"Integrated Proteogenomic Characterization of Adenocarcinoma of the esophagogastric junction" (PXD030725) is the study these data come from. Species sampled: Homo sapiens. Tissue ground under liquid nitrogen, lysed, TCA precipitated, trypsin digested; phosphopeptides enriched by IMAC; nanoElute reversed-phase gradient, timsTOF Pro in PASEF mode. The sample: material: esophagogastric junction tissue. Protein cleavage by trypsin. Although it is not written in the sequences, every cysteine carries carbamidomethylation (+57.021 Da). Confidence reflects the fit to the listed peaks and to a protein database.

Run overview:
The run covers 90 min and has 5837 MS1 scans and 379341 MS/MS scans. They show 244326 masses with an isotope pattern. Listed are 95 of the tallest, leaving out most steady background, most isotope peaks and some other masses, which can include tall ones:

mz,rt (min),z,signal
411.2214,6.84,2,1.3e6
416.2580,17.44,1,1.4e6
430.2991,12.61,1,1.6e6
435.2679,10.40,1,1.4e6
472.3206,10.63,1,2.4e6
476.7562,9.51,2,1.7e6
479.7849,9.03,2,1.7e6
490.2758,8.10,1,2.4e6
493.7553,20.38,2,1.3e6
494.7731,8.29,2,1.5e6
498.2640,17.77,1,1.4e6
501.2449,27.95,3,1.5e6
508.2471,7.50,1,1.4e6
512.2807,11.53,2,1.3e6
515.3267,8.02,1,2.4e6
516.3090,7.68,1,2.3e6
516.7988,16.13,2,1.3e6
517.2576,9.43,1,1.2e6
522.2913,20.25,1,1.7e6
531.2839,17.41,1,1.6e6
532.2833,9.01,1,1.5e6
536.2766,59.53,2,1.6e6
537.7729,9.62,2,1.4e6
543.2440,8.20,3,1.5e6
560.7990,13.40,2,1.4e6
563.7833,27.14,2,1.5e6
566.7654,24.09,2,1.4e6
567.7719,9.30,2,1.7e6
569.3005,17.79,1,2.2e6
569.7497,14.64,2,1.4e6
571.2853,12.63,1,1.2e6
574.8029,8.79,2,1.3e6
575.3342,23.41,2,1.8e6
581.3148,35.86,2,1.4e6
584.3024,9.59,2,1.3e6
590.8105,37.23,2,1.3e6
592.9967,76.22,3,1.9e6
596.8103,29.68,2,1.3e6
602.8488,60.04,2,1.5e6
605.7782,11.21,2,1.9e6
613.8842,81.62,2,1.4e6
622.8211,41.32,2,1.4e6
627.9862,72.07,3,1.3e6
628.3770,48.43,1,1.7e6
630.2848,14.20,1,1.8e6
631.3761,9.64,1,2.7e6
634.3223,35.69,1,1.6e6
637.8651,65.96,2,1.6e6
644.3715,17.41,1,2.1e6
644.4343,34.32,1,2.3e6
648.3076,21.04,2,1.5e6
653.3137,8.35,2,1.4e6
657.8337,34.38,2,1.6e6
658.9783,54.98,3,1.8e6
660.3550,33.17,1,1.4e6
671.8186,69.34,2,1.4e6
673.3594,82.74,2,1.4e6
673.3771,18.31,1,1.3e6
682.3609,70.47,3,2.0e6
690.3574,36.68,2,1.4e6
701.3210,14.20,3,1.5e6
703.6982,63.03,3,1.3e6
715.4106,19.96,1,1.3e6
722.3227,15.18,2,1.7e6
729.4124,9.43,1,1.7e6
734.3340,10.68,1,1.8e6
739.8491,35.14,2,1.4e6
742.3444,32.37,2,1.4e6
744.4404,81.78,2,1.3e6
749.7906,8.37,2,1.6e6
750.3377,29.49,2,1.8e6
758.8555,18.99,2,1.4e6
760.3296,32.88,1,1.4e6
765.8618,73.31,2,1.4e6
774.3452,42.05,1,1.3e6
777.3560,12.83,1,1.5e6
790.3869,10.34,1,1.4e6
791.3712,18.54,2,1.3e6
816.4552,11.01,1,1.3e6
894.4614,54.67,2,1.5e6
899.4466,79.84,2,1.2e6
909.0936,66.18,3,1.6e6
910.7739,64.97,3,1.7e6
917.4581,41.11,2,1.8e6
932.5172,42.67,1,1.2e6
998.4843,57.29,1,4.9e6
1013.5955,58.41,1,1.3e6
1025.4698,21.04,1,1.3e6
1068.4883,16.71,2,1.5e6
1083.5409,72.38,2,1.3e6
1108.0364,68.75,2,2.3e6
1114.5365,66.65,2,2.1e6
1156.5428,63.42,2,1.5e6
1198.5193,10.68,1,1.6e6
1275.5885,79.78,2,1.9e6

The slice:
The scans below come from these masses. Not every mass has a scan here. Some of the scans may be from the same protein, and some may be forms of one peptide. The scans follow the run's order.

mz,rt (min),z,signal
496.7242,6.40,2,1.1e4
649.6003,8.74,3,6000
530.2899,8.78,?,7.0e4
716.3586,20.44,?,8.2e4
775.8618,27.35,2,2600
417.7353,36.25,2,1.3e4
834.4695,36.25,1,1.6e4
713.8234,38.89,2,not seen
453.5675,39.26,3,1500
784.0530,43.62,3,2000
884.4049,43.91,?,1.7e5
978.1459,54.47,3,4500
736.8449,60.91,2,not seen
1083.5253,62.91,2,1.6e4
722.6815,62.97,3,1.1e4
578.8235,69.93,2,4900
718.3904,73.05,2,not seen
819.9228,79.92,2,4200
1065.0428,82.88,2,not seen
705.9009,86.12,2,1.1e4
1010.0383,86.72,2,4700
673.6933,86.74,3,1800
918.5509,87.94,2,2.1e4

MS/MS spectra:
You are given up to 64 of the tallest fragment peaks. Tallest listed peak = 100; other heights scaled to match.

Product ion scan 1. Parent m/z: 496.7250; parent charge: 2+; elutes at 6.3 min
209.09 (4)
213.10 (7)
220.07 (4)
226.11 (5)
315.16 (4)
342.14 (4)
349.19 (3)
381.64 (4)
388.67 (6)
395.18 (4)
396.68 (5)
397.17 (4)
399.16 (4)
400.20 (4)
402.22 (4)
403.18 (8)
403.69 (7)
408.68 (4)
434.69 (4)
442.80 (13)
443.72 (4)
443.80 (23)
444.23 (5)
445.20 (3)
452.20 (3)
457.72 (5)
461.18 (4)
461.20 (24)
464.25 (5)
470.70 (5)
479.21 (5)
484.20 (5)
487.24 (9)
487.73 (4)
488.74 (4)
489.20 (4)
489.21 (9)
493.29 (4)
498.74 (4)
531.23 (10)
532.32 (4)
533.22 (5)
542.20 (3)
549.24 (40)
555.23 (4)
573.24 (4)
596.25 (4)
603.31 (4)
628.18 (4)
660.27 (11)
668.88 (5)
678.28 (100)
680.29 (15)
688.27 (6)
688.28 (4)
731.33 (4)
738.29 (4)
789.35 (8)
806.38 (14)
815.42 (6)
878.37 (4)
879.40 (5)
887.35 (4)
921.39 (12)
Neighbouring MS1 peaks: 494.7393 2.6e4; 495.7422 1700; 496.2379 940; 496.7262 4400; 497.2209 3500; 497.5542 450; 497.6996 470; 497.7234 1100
Fragment matches: [(315.16, "b3"), (395.18, "y6-NH3++"), (403.18, "y3-NH3"), (403.69, "y6++"), (452.20, "y7-H2O++"), (461.20, "y7++"), (487.73, "parent-H2O++"), (531.23, "y4-H2O"), (549.24, "y4"), (555.23, "b5-H2O"), (573.24, "b5"), (660.27, "y5-H2O"), (678.28, "y5"), (789.35, "y6-NH3"), (806.38, "y6"), (921.39, "y7")]
ID: ADKEEMNR [secure]
Protein: V-type proton ATPase subunit C 1 (ATP6V1C1, P21283)

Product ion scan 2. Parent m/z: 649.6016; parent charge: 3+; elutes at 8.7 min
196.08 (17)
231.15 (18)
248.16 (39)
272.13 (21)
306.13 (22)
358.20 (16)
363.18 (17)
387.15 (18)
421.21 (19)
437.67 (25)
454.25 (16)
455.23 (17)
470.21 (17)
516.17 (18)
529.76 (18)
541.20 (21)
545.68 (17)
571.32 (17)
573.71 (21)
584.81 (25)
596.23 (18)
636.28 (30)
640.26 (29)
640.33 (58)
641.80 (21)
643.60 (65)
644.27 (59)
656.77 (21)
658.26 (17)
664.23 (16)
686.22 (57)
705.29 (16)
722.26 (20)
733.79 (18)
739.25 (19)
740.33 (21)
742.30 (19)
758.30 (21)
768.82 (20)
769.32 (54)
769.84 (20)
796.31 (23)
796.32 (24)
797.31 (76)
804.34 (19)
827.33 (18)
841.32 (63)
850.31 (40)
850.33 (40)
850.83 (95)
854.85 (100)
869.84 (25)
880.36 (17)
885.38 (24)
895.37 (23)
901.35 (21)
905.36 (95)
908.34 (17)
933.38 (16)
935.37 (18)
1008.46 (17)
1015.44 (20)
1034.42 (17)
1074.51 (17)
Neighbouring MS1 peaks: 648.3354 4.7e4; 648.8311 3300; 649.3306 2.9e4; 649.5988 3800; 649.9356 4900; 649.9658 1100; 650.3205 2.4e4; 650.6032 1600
Fragment matches: [(248.16, "y2"), (363.18, "y3"), (636.28, "y6"), (640.26, "b7"), (643.60, "parent-H2O+++"), (733.79, "b14-NH3++"), (740.33, "y13++"), (742.30, "b14++"), (768.82, "y14++"), (796.31, "y7"), (841.32, "b16-H2O++"), (850.33, "b16++"), (854.85, "y16++"), (895.37, "b9-H2O"), (905.36, "y17++"), (933.38, "y8"), (1034.42, "y9")]
ID: HTGN(+0.98)GATCLTHCDGTDTK [probable]
Protein: Protein N-terminal asparagine amidohydrolase (NTAN1, Q96AB6)

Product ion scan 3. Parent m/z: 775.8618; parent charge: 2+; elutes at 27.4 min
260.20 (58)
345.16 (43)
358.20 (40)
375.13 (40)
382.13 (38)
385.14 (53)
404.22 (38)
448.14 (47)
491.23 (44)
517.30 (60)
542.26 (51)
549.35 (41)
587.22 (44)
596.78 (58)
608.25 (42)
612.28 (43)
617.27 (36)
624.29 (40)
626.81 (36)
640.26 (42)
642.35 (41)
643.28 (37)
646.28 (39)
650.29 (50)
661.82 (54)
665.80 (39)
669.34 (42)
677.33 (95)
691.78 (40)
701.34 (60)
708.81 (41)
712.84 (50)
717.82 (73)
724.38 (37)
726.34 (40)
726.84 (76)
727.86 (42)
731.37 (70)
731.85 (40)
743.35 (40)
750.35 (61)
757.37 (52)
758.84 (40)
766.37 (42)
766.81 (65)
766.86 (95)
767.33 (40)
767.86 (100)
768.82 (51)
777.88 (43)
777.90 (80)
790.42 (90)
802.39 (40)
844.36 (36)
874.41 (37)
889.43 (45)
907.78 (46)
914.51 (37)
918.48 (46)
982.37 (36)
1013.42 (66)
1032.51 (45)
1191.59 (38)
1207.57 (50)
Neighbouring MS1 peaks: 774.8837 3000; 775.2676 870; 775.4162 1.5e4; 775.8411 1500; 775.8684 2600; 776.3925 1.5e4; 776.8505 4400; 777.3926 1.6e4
Fragment matches: [(260.20, "y2"), (345.16, "b3"), (517.30, "y4"), (677.33, "y5"), (717.82, "y12-NH3++"), (726.34, "y12++"), (766.86, "parent-H2O++"), (790.42, "y6"), (874.41, "b8"), (918.48, "y7"), (1032.51, "y8")]
ID: VMNSSNQLCEQLK [secure]
Protein: Enhancer of filamentation 1 (NEDD9, Q14511)

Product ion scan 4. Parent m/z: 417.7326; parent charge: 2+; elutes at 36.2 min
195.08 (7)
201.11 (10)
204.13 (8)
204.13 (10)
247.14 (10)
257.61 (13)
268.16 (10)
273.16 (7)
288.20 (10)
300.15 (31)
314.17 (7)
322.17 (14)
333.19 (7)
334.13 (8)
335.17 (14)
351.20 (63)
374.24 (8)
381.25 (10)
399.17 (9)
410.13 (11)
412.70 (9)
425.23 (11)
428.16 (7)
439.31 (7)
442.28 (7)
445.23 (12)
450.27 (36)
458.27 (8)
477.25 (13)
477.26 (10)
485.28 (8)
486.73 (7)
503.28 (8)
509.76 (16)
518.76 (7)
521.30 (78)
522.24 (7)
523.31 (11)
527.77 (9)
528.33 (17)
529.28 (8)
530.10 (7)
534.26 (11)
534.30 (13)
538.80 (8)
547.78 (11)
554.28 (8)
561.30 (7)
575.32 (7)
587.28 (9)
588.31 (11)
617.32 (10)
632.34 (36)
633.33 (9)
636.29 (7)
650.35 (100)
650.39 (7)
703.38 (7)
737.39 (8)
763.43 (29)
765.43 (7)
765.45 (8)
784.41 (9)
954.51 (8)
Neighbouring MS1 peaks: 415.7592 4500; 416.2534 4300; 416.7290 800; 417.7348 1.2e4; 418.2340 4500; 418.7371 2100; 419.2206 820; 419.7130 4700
Fragment matches: [(204.13, "y2"), (247.14, "int. VF"), (314.17, "b3"), (333.19, "y3-H2O"), (351.20, "y3"), (450.27, "y4"), (521.30, "y5"), (632.34, "y6-H2O"), (633.33, "y6-NH3"), (650.35, "y6"), (763.43, "y7")]
ID: ALEAVFGK [probable]
Protein: RNA-binding motif protein, X chromosome (RBMX, P38159)

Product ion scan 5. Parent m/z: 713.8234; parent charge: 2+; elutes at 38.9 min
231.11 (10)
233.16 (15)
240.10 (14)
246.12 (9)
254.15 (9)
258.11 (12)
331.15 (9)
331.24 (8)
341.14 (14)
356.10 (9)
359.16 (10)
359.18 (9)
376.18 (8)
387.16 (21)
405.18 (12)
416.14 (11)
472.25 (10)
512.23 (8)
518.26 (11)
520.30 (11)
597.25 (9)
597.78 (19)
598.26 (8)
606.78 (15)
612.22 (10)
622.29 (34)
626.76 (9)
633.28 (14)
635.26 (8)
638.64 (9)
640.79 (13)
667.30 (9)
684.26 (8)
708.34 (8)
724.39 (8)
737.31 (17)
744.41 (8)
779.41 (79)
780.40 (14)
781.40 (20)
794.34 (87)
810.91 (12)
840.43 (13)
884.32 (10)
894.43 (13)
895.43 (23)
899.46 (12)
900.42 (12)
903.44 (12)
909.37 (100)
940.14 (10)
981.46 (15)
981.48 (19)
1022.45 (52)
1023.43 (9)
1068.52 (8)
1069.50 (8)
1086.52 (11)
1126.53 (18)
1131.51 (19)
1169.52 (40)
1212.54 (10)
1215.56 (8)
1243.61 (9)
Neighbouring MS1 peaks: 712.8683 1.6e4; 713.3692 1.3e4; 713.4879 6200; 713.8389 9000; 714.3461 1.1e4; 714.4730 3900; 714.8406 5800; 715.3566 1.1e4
Fragment matches: [(341.14, "b4-H2O"), (359.16, "b4"), (597.78, "y11-H2O++"), (598.26, "y11-NH3++"), (606.78, "y11++"), (779.41, "y6"), (894.43, "y7"), (981.48, "y8"), (1068.52, "y9"), (1212.54, "y11")]
ID: DVSGSSDPYCLVK [probable]
Protein: RasGAP-activating-like protein 1 (RASAL1, O95294)

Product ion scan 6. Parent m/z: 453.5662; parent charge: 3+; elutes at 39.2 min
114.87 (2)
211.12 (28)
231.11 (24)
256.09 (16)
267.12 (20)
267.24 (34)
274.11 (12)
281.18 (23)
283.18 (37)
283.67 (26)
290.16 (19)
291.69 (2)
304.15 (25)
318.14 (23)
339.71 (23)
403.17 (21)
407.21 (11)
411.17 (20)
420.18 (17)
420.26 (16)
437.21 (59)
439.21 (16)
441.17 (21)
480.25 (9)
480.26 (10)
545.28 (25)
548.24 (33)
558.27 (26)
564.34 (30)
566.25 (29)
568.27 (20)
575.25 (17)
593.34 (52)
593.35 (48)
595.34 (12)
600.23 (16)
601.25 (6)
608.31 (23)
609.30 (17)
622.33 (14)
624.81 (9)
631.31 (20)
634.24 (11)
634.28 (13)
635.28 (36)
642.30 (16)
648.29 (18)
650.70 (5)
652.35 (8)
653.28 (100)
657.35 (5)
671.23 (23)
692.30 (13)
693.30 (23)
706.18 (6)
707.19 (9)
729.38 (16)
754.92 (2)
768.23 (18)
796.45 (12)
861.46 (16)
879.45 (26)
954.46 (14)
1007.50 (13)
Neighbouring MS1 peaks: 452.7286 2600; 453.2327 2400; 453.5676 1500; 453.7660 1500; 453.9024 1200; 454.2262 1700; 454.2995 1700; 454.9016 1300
Fragment matches: [(318.14, "y5-H2O++"), (420.18, "y3-NH3"), (437.21, "y3"), (480.26, "b4"), (548.24, "y4-H2O"), (566.25, "y4"), (593.34, "b5"), (635.28, "y5-H2O"), (653.28, "y5"), (861.46, "y7-H2O"), (879.45, "y7"), (1007.50, "y8")]
ID: LTHQLLSEFDR [secure]
Protein: Protein N-terminal asparagine amidohydrolase (NTAN1, Q96AB6)

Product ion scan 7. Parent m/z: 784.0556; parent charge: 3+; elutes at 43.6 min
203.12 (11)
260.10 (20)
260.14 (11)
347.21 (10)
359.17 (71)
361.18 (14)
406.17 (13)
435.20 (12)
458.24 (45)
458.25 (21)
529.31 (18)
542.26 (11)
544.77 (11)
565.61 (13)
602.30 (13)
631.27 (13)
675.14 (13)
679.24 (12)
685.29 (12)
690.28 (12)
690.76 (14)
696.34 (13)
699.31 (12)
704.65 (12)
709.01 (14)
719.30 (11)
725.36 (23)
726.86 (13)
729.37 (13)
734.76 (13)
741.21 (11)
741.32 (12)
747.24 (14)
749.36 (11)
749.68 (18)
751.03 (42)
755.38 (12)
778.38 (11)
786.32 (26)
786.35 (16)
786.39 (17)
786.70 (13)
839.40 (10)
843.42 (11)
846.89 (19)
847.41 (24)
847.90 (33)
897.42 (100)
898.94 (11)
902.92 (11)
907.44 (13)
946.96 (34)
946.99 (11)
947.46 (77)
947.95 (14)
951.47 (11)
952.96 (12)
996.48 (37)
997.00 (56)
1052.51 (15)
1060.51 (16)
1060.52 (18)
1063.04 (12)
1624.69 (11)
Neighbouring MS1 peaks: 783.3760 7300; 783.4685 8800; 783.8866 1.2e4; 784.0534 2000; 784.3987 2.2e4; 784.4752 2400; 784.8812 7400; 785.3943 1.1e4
Fragment matches: [(203.12, "a2"), (359.17, "b3"), (435.20, "y3"), (458.24, "b4"), (725.36, "y13++"), (751.03, "y20+++"), (778.38, "parent-NH3+++"), (846.89, "y15++"), (897.42, "y16++"), (946.96, "y17++"), (947.46, "y17++ isotope"), (996.48, "y18++"), (1060.52, "y19++")]
ID: VMQVVTQDGTGALHTTYLQCK [probable]
Protein: RasGAP-activating-like protein 1 (RASAL1, O95294)

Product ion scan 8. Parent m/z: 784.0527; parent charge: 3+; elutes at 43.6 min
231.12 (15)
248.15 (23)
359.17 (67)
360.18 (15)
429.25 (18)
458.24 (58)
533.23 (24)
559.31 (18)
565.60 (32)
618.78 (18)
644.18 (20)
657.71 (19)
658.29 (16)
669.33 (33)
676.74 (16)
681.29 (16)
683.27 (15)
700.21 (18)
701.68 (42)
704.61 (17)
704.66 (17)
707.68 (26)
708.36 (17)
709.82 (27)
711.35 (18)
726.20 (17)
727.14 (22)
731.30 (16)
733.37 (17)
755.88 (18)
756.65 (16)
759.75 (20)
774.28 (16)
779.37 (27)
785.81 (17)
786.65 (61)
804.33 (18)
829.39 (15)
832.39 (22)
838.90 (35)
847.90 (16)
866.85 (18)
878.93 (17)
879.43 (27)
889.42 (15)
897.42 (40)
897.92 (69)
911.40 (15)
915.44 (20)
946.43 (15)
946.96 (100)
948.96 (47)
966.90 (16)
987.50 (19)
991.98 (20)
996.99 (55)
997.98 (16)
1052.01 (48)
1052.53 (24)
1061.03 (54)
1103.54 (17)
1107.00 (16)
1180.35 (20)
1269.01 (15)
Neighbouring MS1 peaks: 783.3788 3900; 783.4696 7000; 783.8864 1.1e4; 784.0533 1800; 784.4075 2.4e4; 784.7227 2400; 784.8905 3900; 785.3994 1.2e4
Same precursor as scan 7 and at about the same time. Shared peaks include that scan's b3, b4, y16++ and y17++.
Fragment matches: [(231.12, "b2"), (359.17, "b3"), (458.24, "b4"), (711.35, "y5"), (897.42, "y16++"), (897.92, "y16++ isotope"), (946.96, "y17++"), (987.50, "y18-H2O++"), (1052.01, "y19-NH3++")]
ID: VMQVVTQDGTGALHTTYLQCK [favoured]
Protein: RasGAP-activating-like protein 1 (RASAL1, O95294), if the peptide is right

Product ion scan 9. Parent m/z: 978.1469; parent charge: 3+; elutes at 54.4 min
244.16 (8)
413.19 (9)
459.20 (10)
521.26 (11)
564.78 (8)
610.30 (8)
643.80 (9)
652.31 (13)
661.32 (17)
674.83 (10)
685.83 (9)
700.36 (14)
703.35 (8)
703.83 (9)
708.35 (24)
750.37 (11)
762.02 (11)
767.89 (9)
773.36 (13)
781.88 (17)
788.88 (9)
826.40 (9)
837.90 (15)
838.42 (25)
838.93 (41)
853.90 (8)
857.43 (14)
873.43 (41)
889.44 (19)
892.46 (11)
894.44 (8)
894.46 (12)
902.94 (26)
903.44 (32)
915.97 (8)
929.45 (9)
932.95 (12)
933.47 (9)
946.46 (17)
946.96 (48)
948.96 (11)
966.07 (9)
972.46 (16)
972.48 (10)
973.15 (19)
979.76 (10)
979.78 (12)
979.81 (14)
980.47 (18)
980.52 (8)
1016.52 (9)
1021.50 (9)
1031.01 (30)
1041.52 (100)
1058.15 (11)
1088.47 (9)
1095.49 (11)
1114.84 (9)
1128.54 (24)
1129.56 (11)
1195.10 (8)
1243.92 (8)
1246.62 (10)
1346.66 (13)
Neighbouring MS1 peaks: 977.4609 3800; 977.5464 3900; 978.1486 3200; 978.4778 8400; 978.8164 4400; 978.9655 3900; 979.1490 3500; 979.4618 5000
Fragment matches: [(244.16, "y2"), (521.26, "y11++"), (564.78, "y12++"), (610.30, "b11++"), (652.31, "b12-NH3++"), (685.83, "y14++"), (708.35, "b13-H2O++"), (750.37, "y15++"), (773.36, "b14-NH3++"), (781.88, "b14++"), (838.42, "b15++"), (838.93, "b15++ isotope"), (857.43, "y17++"), (873.43, "y9"), (894.44, "b16-NH3++"), (902.94, "b16++"), (903.44, "b16++ isotope"), (946.46, "b17++"), (946.96, "y19-NH3++"), (972.46, "parent-NH3+++"), (1021.50, "b19-H2O++"), (1041.52, "y11"), (1128.54, "y12")]
ID: MQVHIQNDGPVTIELESPAPGTATSDPK [favoured]
Protein: D-aminoacyl-tRNA deacylase 1 (DTD1, Q8TEA8), if the peptide is right

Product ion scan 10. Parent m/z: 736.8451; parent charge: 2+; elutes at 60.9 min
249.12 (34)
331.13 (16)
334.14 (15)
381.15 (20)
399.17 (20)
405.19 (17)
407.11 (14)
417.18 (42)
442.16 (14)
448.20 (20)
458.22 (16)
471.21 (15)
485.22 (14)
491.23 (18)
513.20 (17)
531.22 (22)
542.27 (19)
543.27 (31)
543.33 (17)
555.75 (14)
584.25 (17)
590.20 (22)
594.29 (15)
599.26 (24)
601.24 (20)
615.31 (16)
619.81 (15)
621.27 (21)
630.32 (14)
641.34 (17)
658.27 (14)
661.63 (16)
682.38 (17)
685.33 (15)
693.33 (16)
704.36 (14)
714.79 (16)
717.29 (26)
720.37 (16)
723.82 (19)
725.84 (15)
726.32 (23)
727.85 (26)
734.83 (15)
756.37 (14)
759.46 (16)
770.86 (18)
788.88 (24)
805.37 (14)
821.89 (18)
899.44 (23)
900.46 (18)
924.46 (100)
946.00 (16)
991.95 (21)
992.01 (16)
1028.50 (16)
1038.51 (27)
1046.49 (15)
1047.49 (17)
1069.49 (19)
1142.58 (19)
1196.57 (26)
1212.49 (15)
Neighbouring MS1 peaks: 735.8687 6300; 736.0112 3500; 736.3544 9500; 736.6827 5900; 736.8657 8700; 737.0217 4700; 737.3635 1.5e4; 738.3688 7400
Fragment matches: [(249.12, "a2"), (334.14, "b3"), (417.18, "b4-H2O"), (491.23, "int. PVYM"), (531.22, "b5-H2O"), (542.27, "y4"), (641.34, "y5"), (717.29, "b6-H2O"), (720.37, "y6-H2O"), (727.85, "parent-H2O++"), (924.46, "y7"), (1038.51, "y8"), (1196.57, "y10")]
ID: EFGTNWPVYMTK [secure]
Protein: Cytidine deaminase (CDA, P32320)

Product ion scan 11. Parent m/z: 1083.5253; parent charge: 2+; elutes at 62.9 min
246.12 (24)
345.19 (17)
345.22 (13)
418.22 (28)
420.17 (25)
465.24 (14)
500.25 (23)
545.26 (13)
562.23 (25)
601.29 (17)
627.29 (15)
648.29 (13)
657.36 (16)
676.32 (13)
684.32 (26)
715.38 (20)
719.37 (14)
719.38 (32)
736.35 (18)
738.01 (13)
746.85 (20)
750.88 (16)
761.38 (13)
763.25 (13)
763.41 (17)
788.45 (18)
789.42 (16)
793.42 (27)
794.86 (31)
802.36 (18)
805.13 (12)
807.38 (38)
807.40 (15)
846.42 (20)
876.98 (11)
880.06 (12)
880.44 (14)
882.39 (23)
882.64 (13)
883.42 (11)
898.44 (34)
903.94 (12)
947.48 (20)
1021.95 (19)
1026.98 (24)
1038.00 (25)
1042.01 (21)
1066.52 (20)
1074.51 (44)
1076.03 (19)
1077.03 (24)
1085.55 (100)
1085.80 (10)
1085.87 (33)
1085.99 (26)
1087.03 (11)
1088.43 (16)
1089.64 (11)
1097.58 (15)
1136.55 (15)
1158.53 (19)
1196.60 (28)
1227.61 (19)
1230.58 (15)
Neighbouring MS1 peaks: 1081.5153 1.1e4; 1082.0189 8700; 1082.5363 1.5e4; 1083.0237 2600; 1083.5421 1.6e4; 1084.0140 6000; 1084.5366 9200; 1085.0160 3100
Fragment matches: [(246.12, "a2"), (736.35, "y6"), (746.85, "y13++"), (761.38, "b7"), (794.86, "y14-NH3++"), (807.38, "y7"), (880.44, "b8-H2O"), (898.44, "b8"), (1026.98, "y18++"), (1074.51, "parent-H2O++"), (1196.60, "b11")]
ID: LCSISLSHINAYACLVCGK [probable]
Protein: Ubiquitin carboxyl-terminal hydrolase 39 (USP39, Q53GS9)

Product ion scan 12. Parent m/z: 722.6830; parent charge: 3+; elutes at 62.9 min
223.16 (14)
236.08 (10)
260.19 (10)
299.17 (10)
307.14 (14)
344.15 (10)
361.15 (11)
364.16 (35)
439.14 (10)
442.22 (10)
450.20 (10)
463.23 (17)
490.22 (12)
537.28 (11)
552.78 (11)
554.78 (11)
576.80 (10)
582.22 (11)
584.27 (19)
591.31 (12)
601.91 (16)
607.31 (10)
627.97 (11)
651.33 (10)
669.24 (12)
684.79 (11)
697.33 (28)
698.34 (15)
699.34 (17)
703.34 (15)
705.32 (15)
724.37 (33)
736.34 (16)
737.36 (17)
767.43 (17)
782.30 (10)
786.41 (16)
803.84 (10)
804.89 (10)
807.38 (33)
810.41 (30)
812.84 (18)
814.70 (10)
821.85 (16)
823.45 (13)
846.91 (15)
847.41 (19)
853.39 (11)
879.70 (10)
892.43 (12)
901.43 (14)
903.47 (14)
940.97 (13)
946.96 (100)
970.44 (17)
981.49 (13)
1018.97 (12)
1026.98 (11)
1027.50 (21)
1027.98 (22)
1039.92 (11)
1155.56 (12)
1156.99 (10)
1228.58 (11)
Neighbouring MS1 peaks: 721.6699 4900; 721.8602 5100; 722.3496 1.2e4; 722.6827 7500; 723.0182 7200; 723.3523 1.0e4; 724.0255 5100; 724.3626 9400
Same neutral mass as scan 11, in a different charge state and at about the same time. Recurring here: scan 11's y6, y7 and y18++.
Fragment matches: [(299.17, "int. INA"), (361.15, "b3"), (364.16, "y3"), (463.23, "y4"), (703.34, "y12++"), (736.34, "y6"), (807.38, "y7"), (846.91, "y15++"), (847.41, "y15++ isotope"), (946.96, "y17++"), (970.44, "y8"), (1026.98, "y18++")]
ID: LCSISLSHINAYACLVCGK [secure]
Protein: Ubiquitin carboxyl-terminal hydrolase 39 (USP39, Q53GS9)

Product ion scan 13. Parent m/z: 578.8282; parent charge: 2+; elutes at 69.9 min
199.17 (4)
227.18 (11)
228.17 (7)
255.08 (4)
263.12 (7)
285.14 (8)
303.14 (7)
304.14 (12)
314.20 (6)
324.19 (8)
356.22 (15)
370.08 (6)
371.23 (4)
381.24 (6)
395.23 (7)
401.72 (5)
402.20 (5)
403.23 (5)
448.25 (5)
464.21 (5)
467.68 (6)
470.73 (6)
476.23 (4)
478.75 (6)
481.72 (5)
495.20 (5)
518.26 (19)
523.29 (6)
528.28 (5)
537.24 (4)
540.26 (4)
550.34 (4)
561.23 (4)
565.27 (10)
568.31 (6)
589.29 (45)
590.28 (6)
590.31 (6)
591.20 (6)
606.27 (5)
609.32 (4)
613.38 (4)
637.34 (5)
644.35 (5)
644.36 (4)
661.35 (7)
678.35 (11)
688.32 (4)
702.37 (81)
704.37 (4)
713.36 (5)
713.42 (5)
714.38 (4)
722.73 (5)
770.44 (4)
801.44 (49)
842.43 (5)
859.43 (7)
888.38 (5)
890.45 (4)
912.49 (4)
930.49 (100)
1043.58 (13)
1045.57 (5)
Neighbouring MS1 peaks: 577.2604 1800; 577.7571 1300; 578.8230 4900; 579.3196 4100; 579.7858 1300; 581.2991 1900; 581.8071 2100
Fragment matches: [(227.18, "b2"), (356.22, "b3"), (403.23, "y3"), (518.26, "y4"), (589.29, "y5"), (702.37, "y6"), (801.44, "y7"), (912.49, "y8-H2O"), (930.49, "y8"), (1043.58, "y9")]
ID: LLEVLADLDR [secure]
Protein: RasGAP-activating-like protein 1 (RASAL1, O95294)

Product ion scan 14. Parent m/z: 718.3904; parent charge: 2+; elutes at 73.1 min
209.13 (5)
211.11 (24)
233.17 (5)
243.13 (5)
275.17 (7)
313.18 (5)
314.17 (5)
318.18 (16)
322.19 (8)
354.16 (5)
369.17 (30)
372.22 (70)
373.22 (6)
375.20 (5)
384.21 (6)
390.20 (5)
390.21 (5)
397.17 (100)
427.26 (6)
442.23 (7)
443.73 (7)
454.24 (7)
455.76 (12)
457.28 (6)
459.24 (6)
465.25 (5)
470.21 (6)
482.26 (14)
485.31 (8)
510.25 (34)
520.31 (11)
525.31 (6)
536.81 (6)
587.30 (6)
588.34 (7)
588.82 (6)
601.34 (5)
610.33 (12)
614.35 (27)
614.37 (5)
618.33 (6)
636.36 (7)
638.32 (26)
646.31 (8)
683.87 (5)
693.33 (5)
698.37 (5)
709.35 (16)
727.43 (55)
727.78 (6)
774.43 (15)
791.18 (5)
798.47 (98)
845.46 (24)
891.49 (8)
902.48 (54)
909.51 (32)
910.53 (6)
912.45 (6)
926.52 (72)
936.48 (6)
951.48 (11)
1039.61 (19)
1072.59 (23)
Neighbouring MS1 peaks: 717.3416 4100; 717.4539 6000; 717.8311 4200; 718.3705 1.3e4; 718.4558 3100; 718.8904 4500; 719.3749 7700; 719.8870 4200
Fragment matches: [(369.17, "a3"), (397.17, "b3"), (482.26, "a4"), (510.25, "b4"), (520.31, "y9++"), (638.32, "b5"), (709.35, "b6"), (727.43, "y6"), (798.47, "y7"), (909.51, "y8-NH3"), (926.52, "y8"), (1039.61, "y9")]
ID: CHVLQARDLAPR [favoured]
Protein: RasGAP-activating-like protein 1 (RASAL1, O95294), if the peptide is right

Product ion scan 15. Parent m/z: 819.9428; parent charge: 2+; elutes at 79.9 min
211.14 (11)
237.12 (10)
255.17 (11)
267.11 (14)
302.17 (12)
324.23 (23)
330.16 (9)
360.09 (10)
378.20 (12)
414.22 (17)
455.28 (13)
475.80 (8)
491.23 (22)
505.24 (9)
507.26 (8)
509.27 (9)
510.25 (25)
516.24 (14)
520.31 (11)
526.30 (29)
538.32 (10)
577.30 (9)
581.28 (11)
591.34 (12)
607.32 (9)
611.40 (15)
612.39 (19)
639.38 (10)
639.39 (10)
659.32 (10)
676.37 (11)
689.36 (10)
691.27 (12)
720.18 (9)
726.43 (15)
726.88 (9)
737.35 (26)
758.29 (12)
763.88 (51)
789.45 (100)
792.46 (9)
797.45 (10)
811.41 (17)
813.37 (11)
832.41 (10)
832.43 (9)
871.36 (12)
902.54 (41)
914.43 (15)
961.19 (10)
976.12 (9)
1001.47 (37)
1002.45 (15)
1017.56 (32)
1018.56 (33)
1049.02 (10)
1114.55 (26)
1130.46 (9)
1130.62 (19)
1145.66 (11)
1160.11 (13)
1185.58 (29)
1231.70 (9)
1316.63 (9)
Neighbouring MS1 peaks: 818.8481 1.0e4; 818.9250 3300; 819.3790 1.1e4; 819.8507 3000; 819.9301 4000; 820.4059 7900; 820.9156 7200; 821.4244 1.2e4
Fragment matches: [(267.11, "a2"), (330.16, "int. TLD"), (378.20, "int. YLT"), (491.23, "b4-H2O"), (520.31, "y4"), (591.34, "y5"), (737.35, "b6"), (789.45, "y7"), (832.43, "b7-H2O"), (902.54, "y8"), (1017.56, "y9"), (1018.56, "y9 isotope"), (1130.62, "y10"), (1231.70, "y11")]
ID: MYLTLDLPTAPLYK [secure]
Protein: Ubiquitin carboxyl-terminal hydrolase 39 (USP39, Q53GS9)

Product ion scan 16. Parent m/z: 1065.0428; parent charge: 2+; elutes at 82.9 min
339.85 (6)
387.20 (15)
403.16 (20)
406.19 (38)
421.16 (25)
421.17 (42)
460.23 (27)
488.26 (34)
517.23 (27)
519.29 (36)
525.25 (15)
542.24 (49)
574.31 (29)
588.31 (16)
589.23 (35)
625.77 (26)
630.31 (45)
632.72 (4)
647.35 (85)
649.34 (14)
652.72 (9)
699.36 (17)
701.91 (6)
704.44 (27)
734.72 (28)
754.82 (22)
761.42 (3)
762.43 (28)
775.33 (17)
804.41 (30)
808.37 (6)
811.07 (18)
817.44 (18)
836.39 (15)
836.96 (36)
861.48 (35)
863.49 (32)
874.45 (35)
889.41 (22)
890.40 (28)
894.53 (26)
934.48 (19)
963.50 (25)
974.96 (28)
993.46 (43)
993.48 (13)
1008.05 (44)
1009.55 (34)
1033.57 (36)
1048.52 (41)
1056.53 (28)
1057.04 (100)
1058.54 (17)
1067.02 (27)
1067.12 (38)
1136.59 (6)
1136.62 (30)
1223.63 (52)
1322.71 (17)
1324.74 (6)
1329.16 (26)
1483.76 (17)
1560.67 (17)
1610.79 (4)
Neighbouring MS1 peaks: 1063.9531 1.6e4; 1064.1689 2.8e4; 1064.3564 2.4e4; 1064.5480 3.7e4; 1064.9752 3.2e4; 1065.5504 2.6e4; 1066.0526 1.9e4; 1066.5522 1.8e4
Fragment matches: [(387.20, "int. ILC"), (403.16, "b3-H2O"), (421.17, "b3"), (517.23, "b4-NH3"), (519.29, "int. YEIL"), (630.31, "b5-NH3"), (647.35, "b5"), (861.48, "y7"), (889.41, "b7-NH3"), (993.48, "b8"), (1056.53, "parent-NH3++"), (1136.62, "y9"), (1223.63, "y10"), (1322.71, "y11"), (1610.79, "b13")]
ID: QYEILCVSQFTLQCVLK [probable]
Protein: D-aminoacyl-tRNA deacylase 1 (DTD1, Q8TEA8)

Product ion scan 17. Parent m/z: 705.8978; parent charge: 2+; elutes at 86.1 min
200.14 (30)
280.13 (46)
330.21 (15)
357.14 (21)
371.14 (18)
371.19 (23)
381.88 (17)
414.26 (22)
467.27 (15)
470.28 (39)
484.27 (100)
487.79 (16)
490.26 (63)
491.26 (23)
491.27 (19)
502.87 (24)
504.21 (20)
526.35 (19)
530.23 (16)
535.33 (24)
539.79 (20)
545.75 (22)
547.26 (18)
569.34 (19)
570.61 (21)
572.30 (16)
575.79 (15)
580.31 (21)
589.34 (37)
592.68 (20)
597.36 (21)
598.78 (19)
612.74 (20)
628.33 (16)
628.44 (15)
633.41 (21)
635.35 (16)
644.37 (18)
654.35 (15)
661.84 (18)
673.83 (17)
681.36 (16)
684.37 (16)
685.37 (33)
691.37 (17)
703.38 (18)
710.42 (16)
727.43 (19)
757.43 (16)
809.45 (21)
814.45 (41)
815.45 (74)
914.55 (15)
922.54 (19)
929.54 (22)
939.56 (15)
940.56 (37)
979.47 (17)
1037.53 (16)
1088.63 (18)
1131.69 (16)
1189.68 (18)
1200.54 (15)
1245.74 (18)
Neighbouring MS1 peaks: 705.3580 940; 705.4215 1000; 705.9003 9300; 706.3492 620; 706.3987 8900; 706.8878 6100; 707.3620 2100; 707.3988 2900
Fragment matches: [(280.13, "y2"), (371.19, "b3"), (484.27, "b4"), (490.26, "y4"), (572.30, "y5-NH3"), (589.34, "y5"), (597.36, "b5"), (814.45, "y7"), (1131.69, "b10")]
ID: EQLIIPQVPLFN [secure]
Protein: Ubiquitin carboxyl-terminal hydrolase 39 (USP39, Q53GS9)

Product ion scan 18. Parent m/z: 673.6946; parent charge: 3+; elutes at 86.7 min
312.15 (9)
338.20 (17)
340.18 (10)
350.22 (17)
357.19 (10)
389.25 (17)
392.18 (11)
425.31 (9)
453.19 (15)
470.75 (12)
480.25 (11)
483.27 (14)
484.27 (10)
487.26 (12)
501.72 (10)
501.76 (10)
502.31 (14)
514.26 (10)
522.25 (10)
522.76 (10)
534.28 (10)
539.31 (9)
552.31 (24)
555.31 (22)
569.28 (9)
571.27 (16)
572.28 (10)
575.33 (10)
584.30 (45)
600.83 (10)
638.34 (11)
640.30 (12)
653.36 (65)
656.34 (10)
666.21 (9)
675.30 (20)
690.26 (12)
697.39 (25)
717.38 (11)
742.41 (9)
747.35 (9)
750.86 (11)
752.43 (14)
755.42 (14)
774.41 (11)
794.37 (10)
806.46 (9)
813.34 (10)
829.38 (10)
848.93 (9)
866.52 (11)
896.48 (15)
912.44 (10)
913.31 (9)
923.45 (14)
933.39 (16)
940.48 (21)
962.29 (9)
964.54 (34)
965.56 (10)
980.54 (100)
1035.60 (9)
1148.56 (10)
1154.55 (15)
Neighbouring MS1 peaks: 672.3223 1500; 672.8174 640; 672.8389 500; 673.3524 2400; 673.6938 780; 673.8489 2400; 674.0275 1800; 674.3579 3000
Fragment matches: [(389.25, "y3"), (552.31, "y4"), (584.30, "b5"), (653.36, "y5"), (697.39, "b6"), (752.43, "y6"), (896.48, "y16++"), (923.45, "b9-NH3"), (940.48, "b9"), (980.54, "y8"), (1154.55, "b11")]
ID: VQENLLAN(+0.98)GVDLVTYITR [probable]
Protein: V-type proton ATPase subunit C 1 (ATP6V1C1, P21283)

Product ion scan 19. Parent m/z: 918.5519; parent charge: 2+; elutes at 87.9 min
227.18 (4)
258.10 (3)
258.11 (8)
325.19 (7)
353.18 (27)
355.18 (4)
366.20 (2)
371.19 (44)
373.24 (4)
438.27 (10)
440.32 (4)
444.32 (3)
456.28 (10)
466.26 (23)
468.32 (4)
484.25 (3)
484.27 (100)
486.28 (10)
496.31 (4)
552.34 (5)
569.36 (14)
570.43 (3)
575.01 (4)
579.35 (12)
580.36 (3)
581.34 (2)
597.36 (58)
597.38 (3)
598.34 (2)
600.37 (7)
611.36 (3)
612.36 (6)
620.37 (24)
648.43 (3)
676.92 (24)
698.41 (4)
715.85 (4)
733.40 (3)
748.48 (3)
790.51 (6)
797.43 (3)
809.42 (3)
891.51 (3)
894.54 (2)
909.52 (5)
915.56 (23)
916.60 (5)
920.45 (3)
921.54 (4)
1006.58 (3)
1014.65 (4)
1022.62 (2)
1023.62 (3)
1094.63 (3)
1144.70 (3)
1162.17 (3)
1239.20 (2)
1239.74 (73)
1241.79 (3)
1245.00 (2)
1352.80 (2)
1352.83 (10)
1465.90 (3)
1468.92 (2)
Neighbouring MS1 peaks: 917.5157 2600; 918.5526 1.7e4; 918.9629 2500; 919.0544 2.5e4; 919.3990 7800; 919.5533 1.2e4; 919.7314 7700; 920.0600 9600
Against scan 17, the neutral mass is about 425.31 Da heavier. Shared peaks include scan 17's b3, b4 and b5. Shifted by that mass: scan 17's y4 to 915.56 (y8 here), y5 to 1014.65 (y9 here), y7 to 1239.74 (y11 here).
Fragment matches: [(258.11, "b2"), (325.19, "int. PQV"), (353.18, "b3-H2O"), (371.19, "b3"), (438.27, "int. IPQV"), (444.32, "y4"), (456.28, "a4"), (466.26, "b4-H2O"), (468.32, "int. QLII"), (484.27, "b4"), (569.36, "a5"), (579.35, "b5-H2O"), (597.36, "b5"), (620.37, "y11++"), (676.92, "y12++"), (915.56, "y8"), (921.54, "b8"), (1014.65, "y9"), (1239.74, "y11"), (1352.83, "y12"), (1465.90, "y13")]
ID: EQLIIPQVPLFNILAK [probable]
Protein: Ubiquitin carboxyl-terminal hydrolase 39 (USP39, Q53GS9)

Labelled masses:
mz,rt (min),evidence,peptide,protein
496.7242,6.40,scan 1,ADKEEMNR,ATP6V1C1
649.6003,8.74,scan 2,HTGN(+0.98)GATCLTHCDGTDTK,NTAN1
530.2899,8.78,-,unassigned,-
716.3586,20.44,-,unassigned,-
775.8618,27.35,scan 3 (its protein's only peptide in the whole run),VMNSSNQLCEQLK,NEDD9 (rests on one peptide)
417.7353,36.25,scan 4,ALEAVFGK,RBMX
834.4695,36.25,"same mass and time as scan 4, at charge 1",ALEAVFGK,RBMX
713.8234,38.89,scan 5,DVSGSSDPYCLVK,RASAL1
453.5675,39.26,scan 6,LTHQLLSEFDR,NTAN1
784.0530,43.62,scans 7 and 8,VMQVVTQDGTGALHTTYLQCK,RASAL1
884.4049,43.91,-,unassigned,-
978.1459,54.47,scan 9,MQVHIQNDGPVTIELESPAPGTATSDPK (uncertain),"DTD1, if the peptide is right"
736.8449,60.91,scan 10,EFGTNWPVYMTK,CDA
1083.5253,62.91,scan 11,LCSISLSHINAYACLVCGK,USP39
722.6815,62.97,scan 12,LCSISLSHINAYACLVCGK,USP39
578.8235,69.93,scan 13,LLEVLADLDR,RASAL1
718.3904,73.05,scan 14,CHVLQARDLAPR (uncertain),"RASAL1, if the peptide is right"
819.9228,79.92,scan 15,MYLTLDLPTAPLYK,USP39
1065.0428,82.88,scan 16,QYEILCVSQFTLQCVLK,DTD1
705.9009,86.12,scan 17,EQLIIPQVPLFN,USP39
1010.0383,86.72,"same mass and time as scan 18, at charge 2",VQENLLAN(+0.98)GVDLVTYITR,ATP6V1C1
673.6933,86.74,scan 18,VQENLLAN(+0.98)GVDLVTYITR,ATP6V1C1
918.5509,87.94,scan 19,EQLIIPQVPLFNILAK,USP39

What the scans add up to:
- Scans 1 and 18: 2 peptides of V-type proton ATPase subunit C 1 (ATP6V1C1, P21283). These scans cover residues 87-104 and 260-267 of its 382 residues.
- Scans 2 and 6: 2 peptides of Protein N-terminal asparagine amidohydrolase (NTAN1, Q96AB6). These scans cover residues 82-99 and 139-149 of its 310 residues.
- Scans 5, 7 and 13: 3 peptides of RasGAP-activating-like protein 1 (RASAL1, O95294). These scans cover residues 21-33, 635-655 and 775-784 of its 804 residues. Scans 8 and 14 may belong here too.
- Scans 11, 12, 15, 17 and 19: 4 peptides of Ubiquitin carboxyl-terminal hydrolase 39 (USP39, Q53GS9). These scans cover residues 123-141, 389-402 and 406-421 of its 565 residues.